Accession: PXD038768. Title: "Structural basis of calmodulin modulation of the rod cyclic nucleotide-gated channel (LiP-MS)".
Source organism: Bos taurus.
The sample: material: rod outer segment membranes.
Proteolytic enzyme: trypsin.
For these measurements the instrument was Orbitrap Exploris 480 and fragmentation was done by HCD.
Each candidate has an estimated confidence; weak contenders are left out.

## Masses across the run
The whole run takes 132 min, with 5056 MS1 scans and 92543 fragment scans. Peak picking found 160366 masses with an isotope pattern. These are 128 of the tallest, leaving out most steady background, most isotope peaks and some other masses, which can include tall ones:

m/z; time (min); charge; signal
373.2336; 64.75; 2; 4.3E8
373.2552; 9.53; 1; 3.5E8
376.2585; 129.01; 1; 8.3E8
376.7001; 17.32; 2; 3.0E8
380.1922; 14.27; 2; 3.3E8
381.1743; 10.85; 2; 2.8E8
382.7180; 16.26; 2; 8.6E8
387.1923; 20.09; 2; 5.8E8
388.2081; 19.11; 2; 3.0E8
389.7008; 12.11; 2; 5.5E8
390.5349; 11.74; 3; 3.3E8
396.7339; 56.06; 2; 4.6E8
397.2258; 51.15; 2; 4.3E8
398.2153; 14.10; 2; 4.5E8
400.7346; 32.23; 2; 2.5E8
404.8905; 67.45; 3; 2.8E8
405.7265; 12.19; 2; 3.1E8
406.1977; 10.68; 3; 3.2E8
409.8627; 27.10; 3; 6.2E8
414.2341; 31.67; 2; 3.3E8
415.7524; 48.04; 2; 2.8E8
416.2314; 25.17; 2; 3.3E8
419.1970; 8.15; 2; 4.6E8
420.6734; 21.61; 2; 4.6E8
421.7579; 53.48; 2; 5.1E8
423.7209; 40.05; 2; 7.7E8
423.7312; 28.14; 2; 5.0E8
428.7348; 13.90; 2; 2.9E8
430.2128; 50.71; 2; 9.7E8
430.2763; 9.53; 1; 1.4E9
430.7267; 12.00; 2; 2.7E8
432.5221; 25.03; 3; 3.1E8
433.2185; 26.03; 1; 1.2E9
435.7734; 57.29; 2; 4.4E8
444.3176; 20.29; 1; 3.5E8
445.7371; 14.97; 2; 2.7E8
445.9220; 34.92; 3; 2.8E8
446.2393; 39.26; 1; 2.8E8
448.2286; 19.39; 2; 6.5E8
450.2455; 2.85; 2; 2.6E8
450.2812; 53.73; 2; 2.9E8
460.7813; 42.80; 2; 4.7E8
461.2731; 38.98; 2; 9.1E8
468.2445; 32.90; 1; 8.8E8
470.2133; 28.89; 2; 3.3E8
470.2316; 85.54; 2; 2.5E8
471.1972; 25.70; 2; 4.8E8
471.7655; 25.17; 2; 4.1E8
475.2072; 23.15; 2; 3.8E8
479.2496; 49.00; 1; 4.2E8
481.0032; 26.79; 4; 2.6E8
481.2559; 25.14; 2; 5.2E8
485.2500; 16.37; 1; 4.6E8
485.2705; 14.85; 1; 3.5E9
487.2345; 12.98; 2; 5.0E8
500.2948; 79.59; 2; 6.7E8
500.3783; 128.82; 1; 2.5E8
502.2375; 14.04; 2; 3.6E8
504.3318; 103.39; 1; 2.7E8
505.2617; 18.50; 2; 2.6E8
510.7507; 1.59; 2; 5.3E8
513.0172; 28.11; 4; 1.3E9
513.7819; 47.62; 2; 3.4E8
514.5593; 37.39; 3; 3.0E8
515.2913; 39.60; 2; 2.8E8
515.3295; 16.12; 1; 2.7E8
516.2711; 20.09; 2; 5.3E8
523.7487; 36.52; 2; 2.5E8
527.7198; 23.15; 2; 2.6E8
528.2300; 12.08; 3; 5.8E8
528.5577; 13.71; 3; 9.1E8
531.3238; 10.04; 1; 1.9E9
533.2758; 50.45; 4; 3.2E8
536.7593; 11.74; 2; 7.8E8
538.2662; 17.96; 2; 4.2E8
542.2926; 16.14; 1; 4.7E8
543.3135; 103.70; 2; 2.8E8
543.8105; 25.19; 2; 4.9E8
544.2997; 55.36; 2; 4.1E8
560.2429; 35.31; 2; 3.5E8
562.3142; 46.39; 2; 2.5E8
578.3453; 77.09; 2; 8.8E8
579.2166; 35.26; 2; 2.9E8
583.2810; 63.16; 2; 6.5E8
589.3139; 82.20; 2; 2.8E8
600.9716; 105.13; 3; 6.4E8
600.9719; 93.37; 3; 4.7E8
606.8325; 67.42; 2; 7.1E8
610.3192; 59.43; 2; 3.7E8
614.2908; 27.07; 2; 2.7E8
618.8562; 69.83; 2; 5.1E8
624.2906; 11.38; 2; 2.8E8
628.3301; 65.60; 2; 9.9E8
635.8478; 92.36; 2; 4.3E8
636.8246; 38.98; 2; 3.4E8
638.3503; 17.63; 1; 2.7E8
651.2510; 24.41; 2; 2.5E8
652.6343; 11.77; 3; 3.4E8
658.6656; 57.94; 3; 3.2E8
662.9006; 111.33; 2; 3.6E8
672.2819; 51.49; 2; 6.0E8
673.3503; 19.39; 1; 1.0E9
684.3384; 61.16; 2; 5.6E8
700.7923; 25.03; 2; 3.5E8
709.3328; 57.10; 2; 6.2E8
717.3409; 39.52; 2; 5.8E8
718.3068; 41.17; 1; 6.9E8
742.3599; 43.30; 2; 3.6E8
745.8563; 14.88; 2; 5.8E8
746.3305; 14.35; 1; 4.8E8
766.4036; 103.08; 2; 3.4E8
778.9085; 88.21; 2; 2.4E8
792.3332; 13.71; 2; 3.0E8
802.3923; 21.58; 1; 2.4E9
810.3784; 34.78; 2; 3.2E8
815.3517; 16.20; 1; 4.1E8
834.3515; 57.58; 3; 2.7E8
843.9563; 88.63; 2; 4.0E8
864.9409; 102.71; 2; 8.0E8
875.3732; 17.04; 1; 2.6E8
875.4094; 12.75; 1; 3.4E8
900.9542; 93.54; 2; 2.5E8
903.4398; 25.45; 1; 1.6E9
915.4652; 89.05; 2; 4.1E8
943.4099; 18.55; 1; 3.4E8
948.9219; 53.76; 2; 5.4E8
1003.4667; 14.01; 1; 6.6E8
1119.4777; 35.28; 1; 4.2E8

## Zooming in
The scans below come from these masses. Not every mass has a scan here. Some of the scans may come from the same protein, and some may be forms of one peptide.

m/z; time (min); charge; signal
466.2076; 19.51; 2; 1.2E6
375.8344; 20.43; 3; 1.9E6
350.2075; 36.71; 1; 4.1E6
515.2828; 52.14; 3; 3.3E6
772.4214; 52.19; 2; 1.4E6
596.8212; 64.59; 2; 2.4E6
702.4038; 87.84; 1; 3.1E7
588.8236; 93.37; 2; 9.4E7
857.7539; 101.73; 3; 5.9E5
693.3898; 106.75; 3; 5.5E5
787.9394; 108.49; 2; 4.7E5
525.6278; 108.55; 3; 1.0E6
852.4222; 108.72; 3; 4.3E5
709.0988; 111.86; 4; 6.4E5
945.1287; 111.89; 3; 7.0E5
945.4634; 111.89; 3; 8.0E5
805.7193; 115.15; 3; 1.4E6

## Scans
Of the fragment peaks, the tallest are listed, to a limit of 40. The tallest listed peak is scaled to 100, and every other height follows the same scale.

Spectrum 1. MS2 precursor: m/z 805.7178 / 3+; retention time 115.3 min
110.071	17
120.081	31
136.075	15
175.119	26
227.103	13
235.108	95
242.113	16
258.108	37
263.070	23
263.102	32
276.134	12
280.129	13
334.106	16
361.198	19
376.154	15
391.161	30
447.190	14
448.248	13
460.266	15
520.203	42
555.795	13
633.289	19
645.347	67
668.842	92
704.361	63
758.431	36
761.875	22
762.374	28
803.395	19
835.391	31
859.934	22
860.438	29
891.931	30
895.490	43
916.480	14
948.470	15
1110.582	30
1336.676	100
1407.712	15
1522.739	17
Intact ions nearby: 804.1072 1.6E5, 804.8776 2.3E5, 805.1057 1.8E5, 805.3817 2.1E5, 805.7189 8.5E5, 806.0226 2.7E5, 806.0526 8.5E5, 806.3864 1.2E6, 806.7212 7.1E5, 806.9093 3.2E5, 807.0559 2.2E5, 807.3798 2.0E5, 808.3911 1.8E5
Call: DFQELLM[Oxidation]DAPESQHLGQVWR (0.99)
Peak identities: imm. H 110.071 | imm. F 120.081 | y1+ 175.119 | internal-PE 227.103 | a2+ 235.108 | internal-QE 258.108 | internal-M[Oxidation]D 263.070 | b2+ 263.102 | internal-FQ 276.134 | internal-M[Oxidation]DA 334.106 | y2+ 361.198 | internal-LM[Oxidation]D 376.154 | b3+ 391.161 | internal-LM[Oxidation]DA 447.190 | y7++ 448.248 | y3+ 460.266 | b4+ 520.203 | y9++ 555.795 | b5+ 633.289 | y5+ 645.347 | y11++ 668.842 | y12++ 704.361 | y6+ 758.431 | y13++ 761.875 | y13++ isotope 762.374 | y14-CH4SO++ 803.395 | y14++ 835.391 | y15-CH4SO++ 859.934 | y15-CH4SO++ isotope 860.438 | y15++ 891.931 | y7+ 895.490 | y16-CH4SO++ 916.480 | y16++ 948.470 | y9+ 1110.582 | y11+ 1336.676 | y12+ 1407.712 | y13+ 1522.739

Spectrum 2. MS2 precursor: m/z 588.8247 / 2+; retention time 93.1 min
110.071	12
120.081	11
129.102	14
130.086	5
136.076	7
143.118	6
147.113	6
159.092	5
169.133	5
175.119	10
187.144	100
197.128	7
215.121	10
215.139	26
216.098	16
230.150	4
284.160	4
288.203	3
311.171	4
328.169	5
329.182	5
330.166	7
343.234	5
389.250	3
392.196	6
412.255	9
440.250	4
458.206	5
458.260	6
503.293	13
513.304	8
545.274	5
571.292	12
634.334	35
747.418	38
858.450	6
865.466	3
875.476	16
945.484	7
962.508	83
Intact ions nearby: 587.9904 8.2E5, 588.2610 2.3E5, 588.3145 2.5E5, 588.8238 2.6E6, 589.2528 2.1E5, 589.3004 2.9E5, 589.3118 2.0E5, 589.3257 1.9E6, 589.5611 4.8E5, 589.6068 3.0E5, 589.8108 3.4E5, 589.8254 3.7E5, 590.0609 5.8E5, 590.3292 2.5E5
Call: TLSQLMNTLR (0.99)
Peak identities: y1+ 175.119 | a2+ 187.144 | b2-H2O+ 197.128 | b2+ 215.139 | internal-SQ 216.098 | b3-H2O+ 284.160 | y2+ 288.203 | internal-LSQ-H2O 311.171 | internal-LSQ 329.182 | y3+ 389.250 | y4+ 503.293 | y5+ 634.334 | y6+ 747.418 | y7-NH3+ 858.450 | y7+ 875.476 | y8-NH3+ 945.484 | y8+ 962.508

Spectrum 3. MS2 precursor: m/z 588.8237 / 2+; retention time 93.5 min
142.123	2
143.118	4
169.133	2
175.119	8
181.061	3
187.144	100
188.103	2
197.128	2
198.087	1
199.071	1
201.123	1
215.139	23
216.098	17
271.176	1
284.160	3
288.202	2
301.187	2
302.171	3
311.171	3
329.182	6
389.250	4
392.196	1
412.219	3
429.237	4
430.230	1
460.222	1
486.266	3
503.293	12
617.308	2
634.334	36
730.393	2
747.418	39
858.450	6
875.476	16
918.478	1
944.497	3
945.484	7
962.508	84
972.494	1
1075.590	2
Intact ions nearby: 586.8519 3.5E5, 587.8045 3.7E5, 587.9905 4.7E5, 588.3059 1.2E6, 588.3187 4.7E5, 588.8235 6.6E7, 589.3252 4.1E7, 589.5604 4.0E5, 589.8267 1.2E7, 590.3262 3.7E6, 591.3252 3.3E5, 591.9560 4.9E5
Same precursor as scan 2 and at about the same time. Shared peaks include that scan's y1+, y2+, y3+, y4+, y5+, y6+, y7+ and y8+.
Call: TLSQLMNTLR (0.99)
Peak identities: y1+ 175.119 | a2+ 187.144 | internal-SQ-CO 188.103 | b2-H2O+ 197.128 | internal-SQ-H2O 198.087 | internal-LS 201.123 | b2+ 215.139 | internal-SQ 216.098 | y2-NH3+ 271.176 | b3-H2O+ 284.160 | y2+ 288.202 | b3+ 302.171 | internal-LSQ-H2O 311.171 | internal-LSQ 329.182 | y3+ 389.250 | b4-H2O+ 412.219 | y7-H2O++ 429.237 | b4+ 430.230 | internal-SQLM 460.222 | y4-NH3+ 486.266 | y4+ 503.293 | y5-NH3+ 617.308 | y5+ 634.334 | y6-NH3+ 730.393 | y6+ 747.418 | y7-NH3+ 858.450 | y7+ 875.476 | y8-H2O+ 944.497 | y8-NH3+ 945.484 | y8+ 962.508 | y9+ 1075.590

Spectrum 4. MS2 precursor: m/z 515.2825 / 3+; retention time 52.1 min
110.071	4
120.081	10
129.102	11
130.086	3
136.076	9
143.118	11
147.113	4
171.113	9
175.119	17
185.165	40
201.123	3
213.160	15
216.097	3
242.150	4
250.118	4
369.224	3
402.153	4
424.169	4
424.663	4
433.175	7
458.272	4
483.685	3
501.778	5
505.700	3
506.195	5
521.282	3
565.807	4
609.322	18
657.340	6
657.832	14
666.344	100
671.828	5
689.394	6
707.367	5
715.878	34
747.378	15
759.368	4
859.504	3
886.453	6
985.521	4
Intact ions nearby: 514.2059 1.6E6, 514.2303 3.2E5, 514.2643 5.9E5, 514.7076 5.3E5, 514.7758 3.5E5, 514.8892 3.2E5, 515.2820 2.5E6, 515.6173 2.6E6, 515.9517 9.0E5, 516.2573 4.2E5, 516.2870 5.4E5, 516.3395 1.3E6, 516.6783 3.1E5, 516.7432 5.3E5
Call: LVNSQVRPEQFAR (0.99)
Peak identities: imm. F 120.081 | y1+ 175.119 | a2+ 185.165 | b2+ 213.160 | internal-SQ 216.097 | y8++ 501.778 | y4+ 521.282 | y9++ 565.807 | y10++ 609.322 | y11-H2O++ 657.340 | y11-NH3++ 657.832 | y11++ 666.344 | y12-NH3++ 707.367 | y12++ 715.878 | y6+ 747.378 | y7-NH3+ 886.453 | y8-NH3+ 985.521

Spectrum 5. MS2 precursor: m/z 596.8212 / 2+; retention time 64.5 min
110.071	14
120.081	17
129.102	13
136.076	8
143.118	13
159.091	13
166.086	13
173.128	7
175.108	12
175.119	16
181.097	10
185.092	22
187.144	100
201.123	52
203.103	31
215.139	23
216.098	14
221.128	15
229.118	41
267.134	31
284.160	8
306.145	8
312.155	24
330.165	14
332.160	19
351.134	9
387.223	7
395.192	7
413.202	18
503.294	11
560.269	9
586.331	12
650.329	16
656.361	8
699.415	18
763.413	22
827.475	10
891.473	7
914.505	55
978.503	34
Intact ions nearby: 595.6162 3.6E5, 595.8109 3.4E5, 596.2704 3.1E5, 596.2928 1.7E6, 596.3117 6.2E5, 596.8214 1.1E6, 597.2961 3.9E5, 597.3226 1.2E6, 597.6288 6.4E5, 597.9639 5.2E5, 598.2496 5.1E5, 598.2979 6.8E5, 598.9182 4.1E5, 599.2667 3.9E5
Against scan 2, the neutral mass is about 15.99 Da heavier. The peaks in common include that scan's b2+, y1+ and y4+. Shifted by that mass: that scan's y5+ to 650.329, y6+ to 763.413, y7+ to 891.473, y8+ to 978.503.
Call: TLSQLM[Oxidation]NTLR (0.99)
Peak identities: y1+ 175.119 | a2+ 187.144 | b2+ 215.139 | b3-H2O+ 284.160 | b4-NH3+ 413.202 | y4+ 503.294 | y5-CH4SO+ 586.331 | y5+ 650.329 | y6-CH4SO+ 699.415 | y6+ 763.413 | y7-CH4SO+ 827.475 | y7+ 891.473 | y8-CH4SO+ 914.505 | y8+ 978.503

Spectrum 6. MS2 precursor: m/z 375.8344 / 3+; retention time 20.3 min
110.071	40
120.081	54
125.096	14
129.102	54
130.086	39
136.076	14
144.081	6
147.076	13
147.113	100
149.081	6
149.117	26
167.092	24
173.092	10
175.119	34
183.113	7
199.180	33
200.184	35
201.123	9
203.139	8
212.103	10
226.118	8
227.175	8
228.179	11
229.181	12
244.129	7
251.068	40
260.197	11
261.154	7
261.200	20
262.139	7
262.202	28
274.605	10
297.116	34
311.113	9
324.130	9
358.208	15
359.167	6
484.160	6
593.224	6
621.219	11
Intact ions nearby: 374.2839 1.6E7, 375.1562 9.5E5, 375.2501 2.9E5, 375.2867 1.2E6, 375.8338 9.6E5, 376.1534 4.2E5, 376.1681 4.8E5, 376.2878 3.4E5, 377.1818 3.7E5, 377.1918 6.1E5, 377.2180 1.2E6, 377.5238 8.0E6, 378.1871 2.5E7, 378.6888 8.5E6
Call: H[Carbamidomethyl]EC[Carbamidomethyl]HFPNK (0.50) / [Carbamidomethyl]-HEC[Carbamidomethyl]HFPNK (0.20) / HE[Carbamidomethyl]C[Carbamidomethyl]HFPNK (0.05)
The fragments leave the site open.
Peak identities (best match): imm. H 110.071 | imm. F 120.081 | y1-H2O+ 129.102 | y1-NH3+ 130.086 | y1+ 147.113 | a1+ 167.092 | internal-PN 212.103 | y2-NH3+ 244.129 | y2+ 261.154 | b4++ 311.113 | b2+ 324.130 | y3+ 358.208 | b3+ 484.160 | a4+ 593.224 | b4+ 621.219

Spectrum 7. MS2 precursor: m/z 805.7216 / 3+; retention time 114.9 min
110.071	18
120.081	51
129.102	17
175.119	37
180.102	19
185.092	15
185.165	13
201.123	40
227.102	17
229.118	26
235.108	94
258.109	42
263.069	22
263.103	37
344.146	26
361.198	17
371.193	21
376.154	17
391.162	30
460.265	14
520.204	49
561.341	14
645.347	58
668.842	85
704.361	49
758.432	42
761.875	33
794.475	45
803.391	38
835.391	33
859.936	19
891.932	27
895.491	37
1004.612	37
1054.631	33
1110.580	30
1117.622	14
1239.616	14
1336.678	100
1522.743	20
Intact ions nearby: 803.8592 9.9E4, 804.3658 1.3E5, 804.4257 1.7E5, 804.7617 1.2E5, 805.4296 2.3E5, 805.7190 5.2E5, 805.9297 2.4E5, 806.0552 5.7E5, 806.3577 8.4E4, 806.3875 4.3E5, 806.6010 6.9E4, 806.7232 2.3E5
Same precursor as scan 1 and at about the same time. Recurring here: scan 1's y9+, y11+, y11++, y12++, y13+, y13++, y14++ and y15++.
Call: DFQELLM[Oxidation]DAPESQHLGQVWR (0.99)
Peak identities: imm. H 110.071 | imm. F 120.081 | y1+ 175.119 | internal-PE 227.102 | a2+ 235.108 | internal-QE 258.109 | internal-M[Oxidation]D 263.069 | b2+ 263.103 | y2+ 361.198 | internal-QEL 371.193 | internal-LM[Oxidation]D 376.154 | b3+ 391.162 | y3+ 460.265 | b4+ 520.204 | y5+ 645.347 | y11++ 668.842 | y12++ 704.361 | y6+ 758.432 | y13++ 761.875 | y14-CH4SO++ 803.391 | y14++ 835.391 | y15-CH4SO++ 859.936 | y15++ 891.932 | y7+ 895.491 | y9+ 1110.580 | y10+ 1239.616 | y11+ 1336.678 | y13+ 1522.743

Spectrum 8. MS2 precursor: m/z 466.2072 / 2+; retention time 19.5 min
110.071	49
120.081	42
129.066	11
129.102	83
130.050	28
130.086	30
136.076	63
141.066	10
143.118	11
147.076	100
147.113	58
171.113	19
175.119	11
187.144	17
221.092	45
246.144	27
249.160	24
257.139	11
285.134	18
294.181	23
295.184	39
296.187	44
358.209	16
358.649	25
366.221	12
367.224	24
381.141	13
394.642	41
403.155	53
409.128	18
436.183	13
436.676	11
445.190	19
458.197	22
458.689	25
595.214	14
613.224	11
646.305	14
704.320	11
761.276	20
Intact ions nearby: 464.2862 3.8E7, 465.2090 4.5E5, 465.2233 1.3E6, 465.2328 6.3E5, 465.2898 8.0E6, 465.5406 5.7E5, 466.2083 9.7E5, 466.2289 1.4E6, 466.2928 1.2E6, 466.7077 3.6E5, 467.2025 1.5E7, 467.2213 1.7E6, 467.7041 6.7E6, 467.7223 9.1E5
Call: EC[Carbamidomethyl]HFPNK (0.30)
Peak identities: imm. H 110.071 | imm. F 120.081 | y1-H2O+ 129.102 | y1-NH3+ 130.086 | y1+ 147.113 | y3+ 358.209 | b3-H2O+ 409.128

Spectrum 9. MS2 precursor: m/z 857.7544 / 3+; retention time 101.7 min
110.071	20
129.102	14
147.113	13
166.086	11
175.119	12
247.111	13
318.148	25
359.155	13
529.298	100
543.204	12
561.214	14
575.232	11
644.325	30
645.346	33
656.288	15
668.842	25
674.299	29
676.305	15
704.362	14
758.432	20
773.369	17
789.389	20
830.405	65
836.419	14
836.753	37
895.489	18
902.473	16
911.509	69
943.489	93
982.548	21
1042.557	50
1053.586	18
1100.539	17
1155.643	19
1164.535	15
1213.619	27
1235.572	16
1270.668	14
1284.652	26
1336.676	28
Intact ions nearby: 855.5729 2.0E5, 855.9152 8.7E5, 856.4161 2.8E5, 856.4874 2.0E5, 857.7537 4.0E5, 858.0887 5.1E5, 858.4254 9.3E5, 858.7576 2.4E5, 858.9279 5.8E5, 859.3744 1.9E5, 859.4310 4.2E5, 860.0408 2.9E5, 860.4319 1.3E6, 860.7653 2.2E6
Compared with scan 7, the neutral mass is about 156.10 Da heavier. Shared peaks include scan 7's y1+, y5+, y6+, y7+, y11+, y11++ and y12++. Moved by the same mass: scan 7's b4+ to 676.305 (b5+ here).
Call: RDFQELLM[Oxidation]DAPESQHLGQVWR (0.90)
Peak identities: imm. H 110.071 | y1+ 175.119 | y5+ 645.346 | y11++ 668.842 | b5+ 676.305 | y12++ 704.362 | y6+ 758.432 | b6+ 789.389 | precursor-CH4SO+++ 836.419 | precursor-CH4SO+++ isotope 836.753 | y7+ 895.489 | b7+ 902.473 | b9-CH4SO+ 1100.539 | b9+ 1164.535 | b10+ 1235.572 | y11+ 1336.676

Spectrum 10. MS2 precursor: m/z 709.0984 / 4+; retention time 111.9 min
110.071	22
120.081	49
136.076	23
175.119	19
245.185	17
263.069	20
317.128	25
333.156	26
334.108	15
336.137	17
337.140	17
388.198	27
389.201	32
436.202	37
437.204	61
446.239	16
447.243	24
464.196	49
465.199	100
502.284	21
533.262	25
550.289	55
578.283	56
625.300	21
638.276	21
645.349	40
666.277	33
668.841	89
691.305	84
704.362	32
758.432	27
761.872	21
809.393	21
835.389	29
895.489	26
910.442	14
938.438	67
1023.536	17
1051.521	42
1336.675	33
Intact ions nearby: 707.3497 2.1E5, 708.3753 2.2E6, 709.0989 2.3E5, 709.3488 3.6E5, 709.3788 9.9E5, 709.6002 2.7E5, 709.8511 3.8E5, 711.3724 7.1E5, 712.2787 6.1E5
Compared with scan 9, this peptide measures about 262.12 Da heavier. The peaks in common include that scan's y1+, y5+, y6+, y7+, y11+, y11++ and y12++. Shifted by that mass: that scan's b5+ to 938.438 (b7+ here), b6+ to 1051.521 (b8+ here).
Call: VYRDFQELLM[Oxidation]DAPESQHLGQVWR (0.99)
Peak identities: imm. H 110.071 | imm. F 120.081 | imm. Y 136.076 | y1+ 175.119 | internal-M[Oxidation]D 263.069 | internal-M[Oxidation]DA 334.108 | y5+ 645.349 | y11++ 668.841 | y12++ 704.362 | y6+ 758.432 | y13++ 761.872 | b6+ 809.393 | y14++ 835.389 | y7+ 895.489 | a7+ 910.442 | b7+ 938.438 | b8+ 1051.521 | y11+ 1336.675

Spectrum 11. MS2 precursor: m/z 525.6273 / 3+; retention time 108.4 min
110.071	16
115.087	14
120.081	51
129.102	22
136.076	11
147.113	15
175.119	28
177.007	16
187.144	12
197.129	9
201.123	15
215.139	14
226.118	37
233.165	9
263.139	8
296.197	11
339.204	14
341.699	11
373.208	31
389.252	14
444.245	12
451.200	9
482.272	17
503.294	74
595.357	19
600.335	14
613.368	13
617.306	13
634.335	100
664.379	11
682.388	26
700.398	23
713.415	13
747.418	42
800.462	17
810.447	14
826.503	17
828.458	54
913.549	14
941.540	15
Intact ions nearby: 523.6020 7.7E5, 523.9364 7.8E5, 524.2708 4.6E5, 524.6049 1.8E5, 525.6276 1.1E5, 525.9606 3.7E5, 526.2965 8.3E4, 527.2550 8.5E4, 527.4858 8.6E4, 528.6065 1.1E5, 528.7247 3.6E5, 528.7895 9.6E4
Compared with scan 2, this peptide measures about 398.23 Da heavier. The peaks in common include that scan's y1+, y3+, y4+, y5+ and y6+. Shifted by that mass: that scan's b2+ to 613.368 (b5+ here).
Call: ELRTLSQLMNTLR (0.99)
Peak identities: y1+ 175.119 | internal-LS 201.123 | a2+ 215.139 | b6-H2O++ 341.699 | y3+ 389.252 | b4-H2O+ 482.272 | y4+ 503.294 | b5-H2O+ 595.357 | b5+ 613.368 | y5-NH3+ 617.306 | y5+ 634.335 | b6-H2O+ 682.388 | b6+ 700.398 | y6+ 747.418 | a7+ 800.462 | b7-H2O+ 810.447 | b7+ 828.458 | a8+ 913.549 | b8+ 941.540

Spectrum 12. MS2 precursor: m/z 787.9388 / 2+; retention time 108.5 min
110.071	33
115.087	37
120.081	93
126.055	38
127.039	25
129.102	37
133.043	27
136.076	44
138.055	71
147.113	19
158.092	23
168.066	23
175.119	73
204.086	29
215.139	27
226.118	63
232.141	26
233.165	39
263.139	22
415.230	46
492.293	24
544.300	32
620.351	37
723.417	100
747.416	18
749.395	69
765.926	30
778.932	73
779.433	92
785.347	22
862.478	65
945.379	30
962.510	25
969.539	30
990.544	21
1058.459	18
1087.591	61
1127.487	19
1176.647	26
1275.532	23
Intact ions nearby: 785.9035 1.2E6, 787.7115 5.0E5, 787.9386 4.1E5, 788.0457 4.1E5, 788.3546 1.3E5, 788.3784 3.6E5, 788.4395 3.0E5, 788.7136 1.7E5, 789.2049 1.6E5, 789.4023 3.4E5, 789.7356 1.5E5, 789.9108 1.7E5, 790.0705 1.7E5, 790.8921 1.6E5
Relative to scan 2, this peptide measures about 398.23 Da heavier. Shared peaks include that scan's y1+, y6+ and y8+.
Call: ELRTLSQLMNTLR (0.90)
Peak identities: y1-NH3+ 158.092 | y1+ 175.119 | a2+ 215.139 | y12++ 723.417 | y6+ 747.416 | precursor-H2O++ 778.932 | precursor-NH3++ 779.433 | y8+ 962.510 | y10+ 1176.647
Likely co-fragmented peptide: FLEEHEC[Carbamidomethyl]LSEPQLEQFLGR (3+, m/z 787.71): y2+ 232.141 | y4+ 492.293 | y5+ 620.351 | y6+ 749.395 | b6+ 785.347 | y7+ 862.478 | b7+ 945.379 | y8+ 990.544 | b8+ 1058.459 | y9+ 1087.591

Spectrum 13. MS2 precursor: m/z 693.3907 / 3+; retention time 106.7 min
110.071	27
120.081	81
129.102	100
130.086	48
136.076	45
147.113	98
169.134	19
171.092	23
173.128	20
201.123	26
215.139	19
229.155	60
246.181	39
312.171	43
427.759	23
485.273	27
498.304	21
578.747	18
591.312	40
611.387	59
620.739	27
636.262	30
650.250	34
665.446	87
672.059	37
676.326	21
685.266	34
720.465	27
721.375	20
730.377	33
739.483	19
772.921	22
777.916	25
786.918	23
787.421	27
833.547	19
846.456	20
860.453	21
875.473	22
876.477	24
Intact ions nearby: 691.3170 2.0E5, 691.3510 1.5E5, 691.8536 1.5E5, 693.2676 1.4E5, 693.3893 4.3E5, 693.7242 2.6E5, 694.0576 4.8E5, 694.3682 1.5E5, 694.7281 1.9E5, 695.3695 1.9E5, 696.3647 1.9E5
Call: IREVLKDDEM[Oxidation]LTLFLVK (0.99)
Peak identities: imm. F 120.081 | y1-H2O+ 129.102 | y1-NH3+ 130.086 | y1+ 147.113 | internal-LT 215.139 | y2-NH3+ 229.155 | y2+ 246.181 | b7++ 427.759 | b8++ 485.273 | b4+ 498.304 | b5+ 611.387 | precursor-CH4SO+++ 672.059 | y6+ 720.465 | b12-H2O++ 721.375 | b12++ 730.377 | b6+ 739.483 | b13-H2O++ 777.916 | b13++ 786.918 | b13++ isotope 787.421 | y7+ 833.547 | b14++ 860.453

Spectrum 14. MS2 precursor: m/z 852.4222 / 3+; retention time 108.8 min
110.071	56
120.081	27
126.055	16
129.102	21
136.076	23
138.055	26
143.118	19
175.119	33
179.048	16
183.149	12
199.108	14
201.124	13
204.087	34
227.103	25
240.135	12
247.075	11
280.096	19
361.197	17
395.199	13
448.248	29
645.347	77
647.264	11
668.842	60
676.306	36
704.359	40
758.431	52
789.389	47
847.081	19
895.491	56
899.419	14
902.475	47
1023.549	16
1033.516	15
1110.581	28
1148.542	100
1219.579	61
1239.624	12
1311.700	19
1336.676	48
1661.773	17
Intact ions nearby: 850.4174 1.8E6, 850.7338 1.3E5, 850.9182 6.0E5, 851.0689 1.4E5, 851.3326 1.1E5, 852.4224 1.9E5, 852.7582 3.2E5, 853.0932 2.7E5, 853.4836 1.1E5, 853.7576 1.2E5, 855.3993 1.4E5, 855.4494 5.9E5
Against scan 9, the neutral mass is about 16.00 Da lighter. Recurring here: that scan's b7+, y1+, y5+, y6+, y7+, y11+, y11++ and y12++. Shifted by that mass: that scan's b9+ to 1148.542, b10+ to 1219.579.
Call: RDFQELLMDAPESQHLGQVWR (0.99)
Peak identities: imm. H 110.071 | imm. F 120.081 | y1+ 175.119 | internal-PE-CO 199.108 | internal-PE 227.103 | internal-MD 247.075 | y2+ 361.197 | b6++ 395.199 | y7++ 448.248 | y5+ 645.347 | y11++ 668.842 | b5+ 676.306 | y12++ 704.359 | y6+ 758.431 | b6+ 789.389 | y7+ 895.491 | b15++ 899.419 | b7+ 902.475 | y8+ 1023.549 | b8+ 1033.516 | y9+ 1110.581 | b9+ 1148.542 | b10+ 1219.579 | y10+ 1239.624 | y11+ 1336.676

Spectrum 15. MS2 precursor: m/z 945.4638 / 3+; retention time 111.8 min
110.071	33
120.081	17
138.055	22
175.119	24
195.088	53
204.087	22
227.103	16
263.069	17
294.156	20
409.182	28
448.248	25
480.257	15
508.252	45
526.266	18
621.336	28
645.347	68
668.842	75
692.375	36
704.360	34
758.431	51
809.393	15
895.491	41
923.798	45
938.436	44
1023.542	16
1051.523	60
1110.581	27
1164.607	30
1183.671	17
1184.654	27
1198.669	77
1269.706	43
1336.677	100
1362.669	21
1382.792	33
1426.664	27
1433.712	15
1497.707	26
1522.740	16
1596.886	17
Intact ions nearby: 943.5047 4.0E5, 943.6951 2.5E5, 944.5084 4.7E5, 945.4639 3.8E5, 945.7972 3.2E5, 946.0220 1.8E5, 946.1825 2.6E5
Call: VYRDFQELLM[Oxidation]DAPESQHLGQVWR via the M+1 peak (0.99)
Peak identities: imm. H 110.071 | imm. F 120.081 | y1+ 175.119 | internal-PE 227.103 | internal-M[Oxidation]D 263.069 | y7++ 448.248 | b8++ 526.266 | y5+ 645.347 | y11++ 668.842 | y12++ 704.360 | y6+ 758.431 | b6+ 809.393 | y7+ 895.491 | precursor-CH4SO+++ 923.798 | b7+ 938.436 | y8+ 1023.542 | b8+ 1051.523 | y9+ 1110.581 | b9+ 1164.607 | y11+ 1336.677 | b11-CH4SO+ 1362.669 | b11+ 1426.664 | b12-CH4SO+ 1433.712 | b12+ 1497.707 | y13+ 1522.740

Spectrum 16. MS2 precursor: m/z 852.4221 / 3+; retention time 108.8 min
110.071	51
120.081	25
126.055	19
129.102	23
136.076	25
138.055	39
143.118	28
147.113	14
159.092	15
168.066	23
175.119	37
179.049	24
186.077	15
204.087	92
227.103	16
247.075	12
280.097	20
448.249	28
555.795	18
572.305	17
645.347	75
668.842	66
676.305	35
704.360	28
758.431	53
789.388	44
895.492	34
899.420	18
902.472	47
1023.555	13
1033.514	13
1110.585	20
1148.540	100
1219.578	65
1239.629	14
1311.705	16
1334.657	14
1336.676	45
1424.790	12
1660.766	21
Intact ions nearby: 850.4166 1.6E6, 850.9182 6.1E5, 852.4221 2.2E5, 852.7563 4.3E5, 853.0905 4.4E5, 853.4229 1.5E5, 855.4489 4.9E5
Same precursor as scan 14 and at about the same time. Shared peaks include that scan's y7+, y7++, y8+, y9+, y10+, y11+, y11++ and y12++.
Call: RDFQELLMDAPESQHLGQVWR (0.99)
Peak identities: imm. H 110.071 | imm. F 120.081 | imm. W 159.092 | y1+ 175.119 | internal-PE 227.103 | internal-MD 247.075 | y7++ 448.249 | y9++ 555.795 | y5+ 645.347 | y11++ 668.842 | b5+ 676.305 | y12++ 704.360 | y6+ 758.431 | b6+ 789.388 | y7+ 895.492 | b15++ 899.420 | b7+ 902.472 | y8+ 1023.555 | b8+ 1033.514 | y9+ 1110.585 | b9+ 1148.540 | b10+ 1219.578 | y10+ 1239.629 | y11+ 1336.676 | b14+ 1660.766

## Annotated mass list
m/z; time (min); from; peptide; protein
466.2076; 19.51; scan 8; EC[Carbamidomethyl]HFPNK (only a guess); ABCA4, if the peptide is right
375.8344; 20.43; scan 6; H[Carbamidomethyl]EC[Carbamidomethyl]HFPNK (only a guess); ABCA4, if the peptide is right
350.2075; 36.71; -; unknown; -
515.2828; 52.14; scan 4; LVNSQVRPEQFAR; ABCA4
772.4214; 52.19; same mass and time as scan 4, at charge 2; LVNSQVRPEQFAR; ABCA4
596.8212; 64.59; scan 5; TLSQLM[Oxidation]NTLR; ABCA4
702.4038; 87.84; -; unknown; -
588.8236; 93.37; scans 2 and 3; TLSQLMNTLR; ABCA4
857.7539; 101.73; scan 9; RDFQELLM[Oxidation]DAPESQHLGQVWR; ABCA4
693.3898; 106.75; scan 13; IREVLKDDEM[Oxidation]LTLFLVK; ABCA4
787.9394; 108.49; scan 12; ELRTLSQLMNTLR; ABCA4
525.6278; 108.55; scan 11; ELRTLSQLMNTLR; ABCA4
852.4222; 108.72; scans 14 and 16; RDFQELLMDAPESQHLGQVWR; ABCA4
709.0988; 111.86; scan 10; VYRDFQELLM[Oxidation]DAPESQHLGQVWR; ABCA4
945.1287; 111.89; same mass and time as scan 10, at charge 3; VYRDFQELLM[Oxidation]DAPESQHLGQVWR; ABCA4
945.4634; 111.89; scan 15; VYRDFQELLM[Oxidation]DAPESQHLGQVWR via the M+1 peak; ABCA4
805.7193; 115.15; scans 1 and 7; DFQELLM[Oxidation]DAPESQHLGQVWR; ABCA4

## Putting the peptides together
- Scans 1, 2, 3, 4, 5, 7, 9, 10, 11, 12, 13, 14, 15 and 16: 7 peptides of Retinal-specific phospholipid-transporting ATPase ABCA4 (ABCA4, F1MWM0). These scans cover residues 105-140, 153-169 and 181-193 of its 2281 residues. Scans 6 and 8 may belong here too.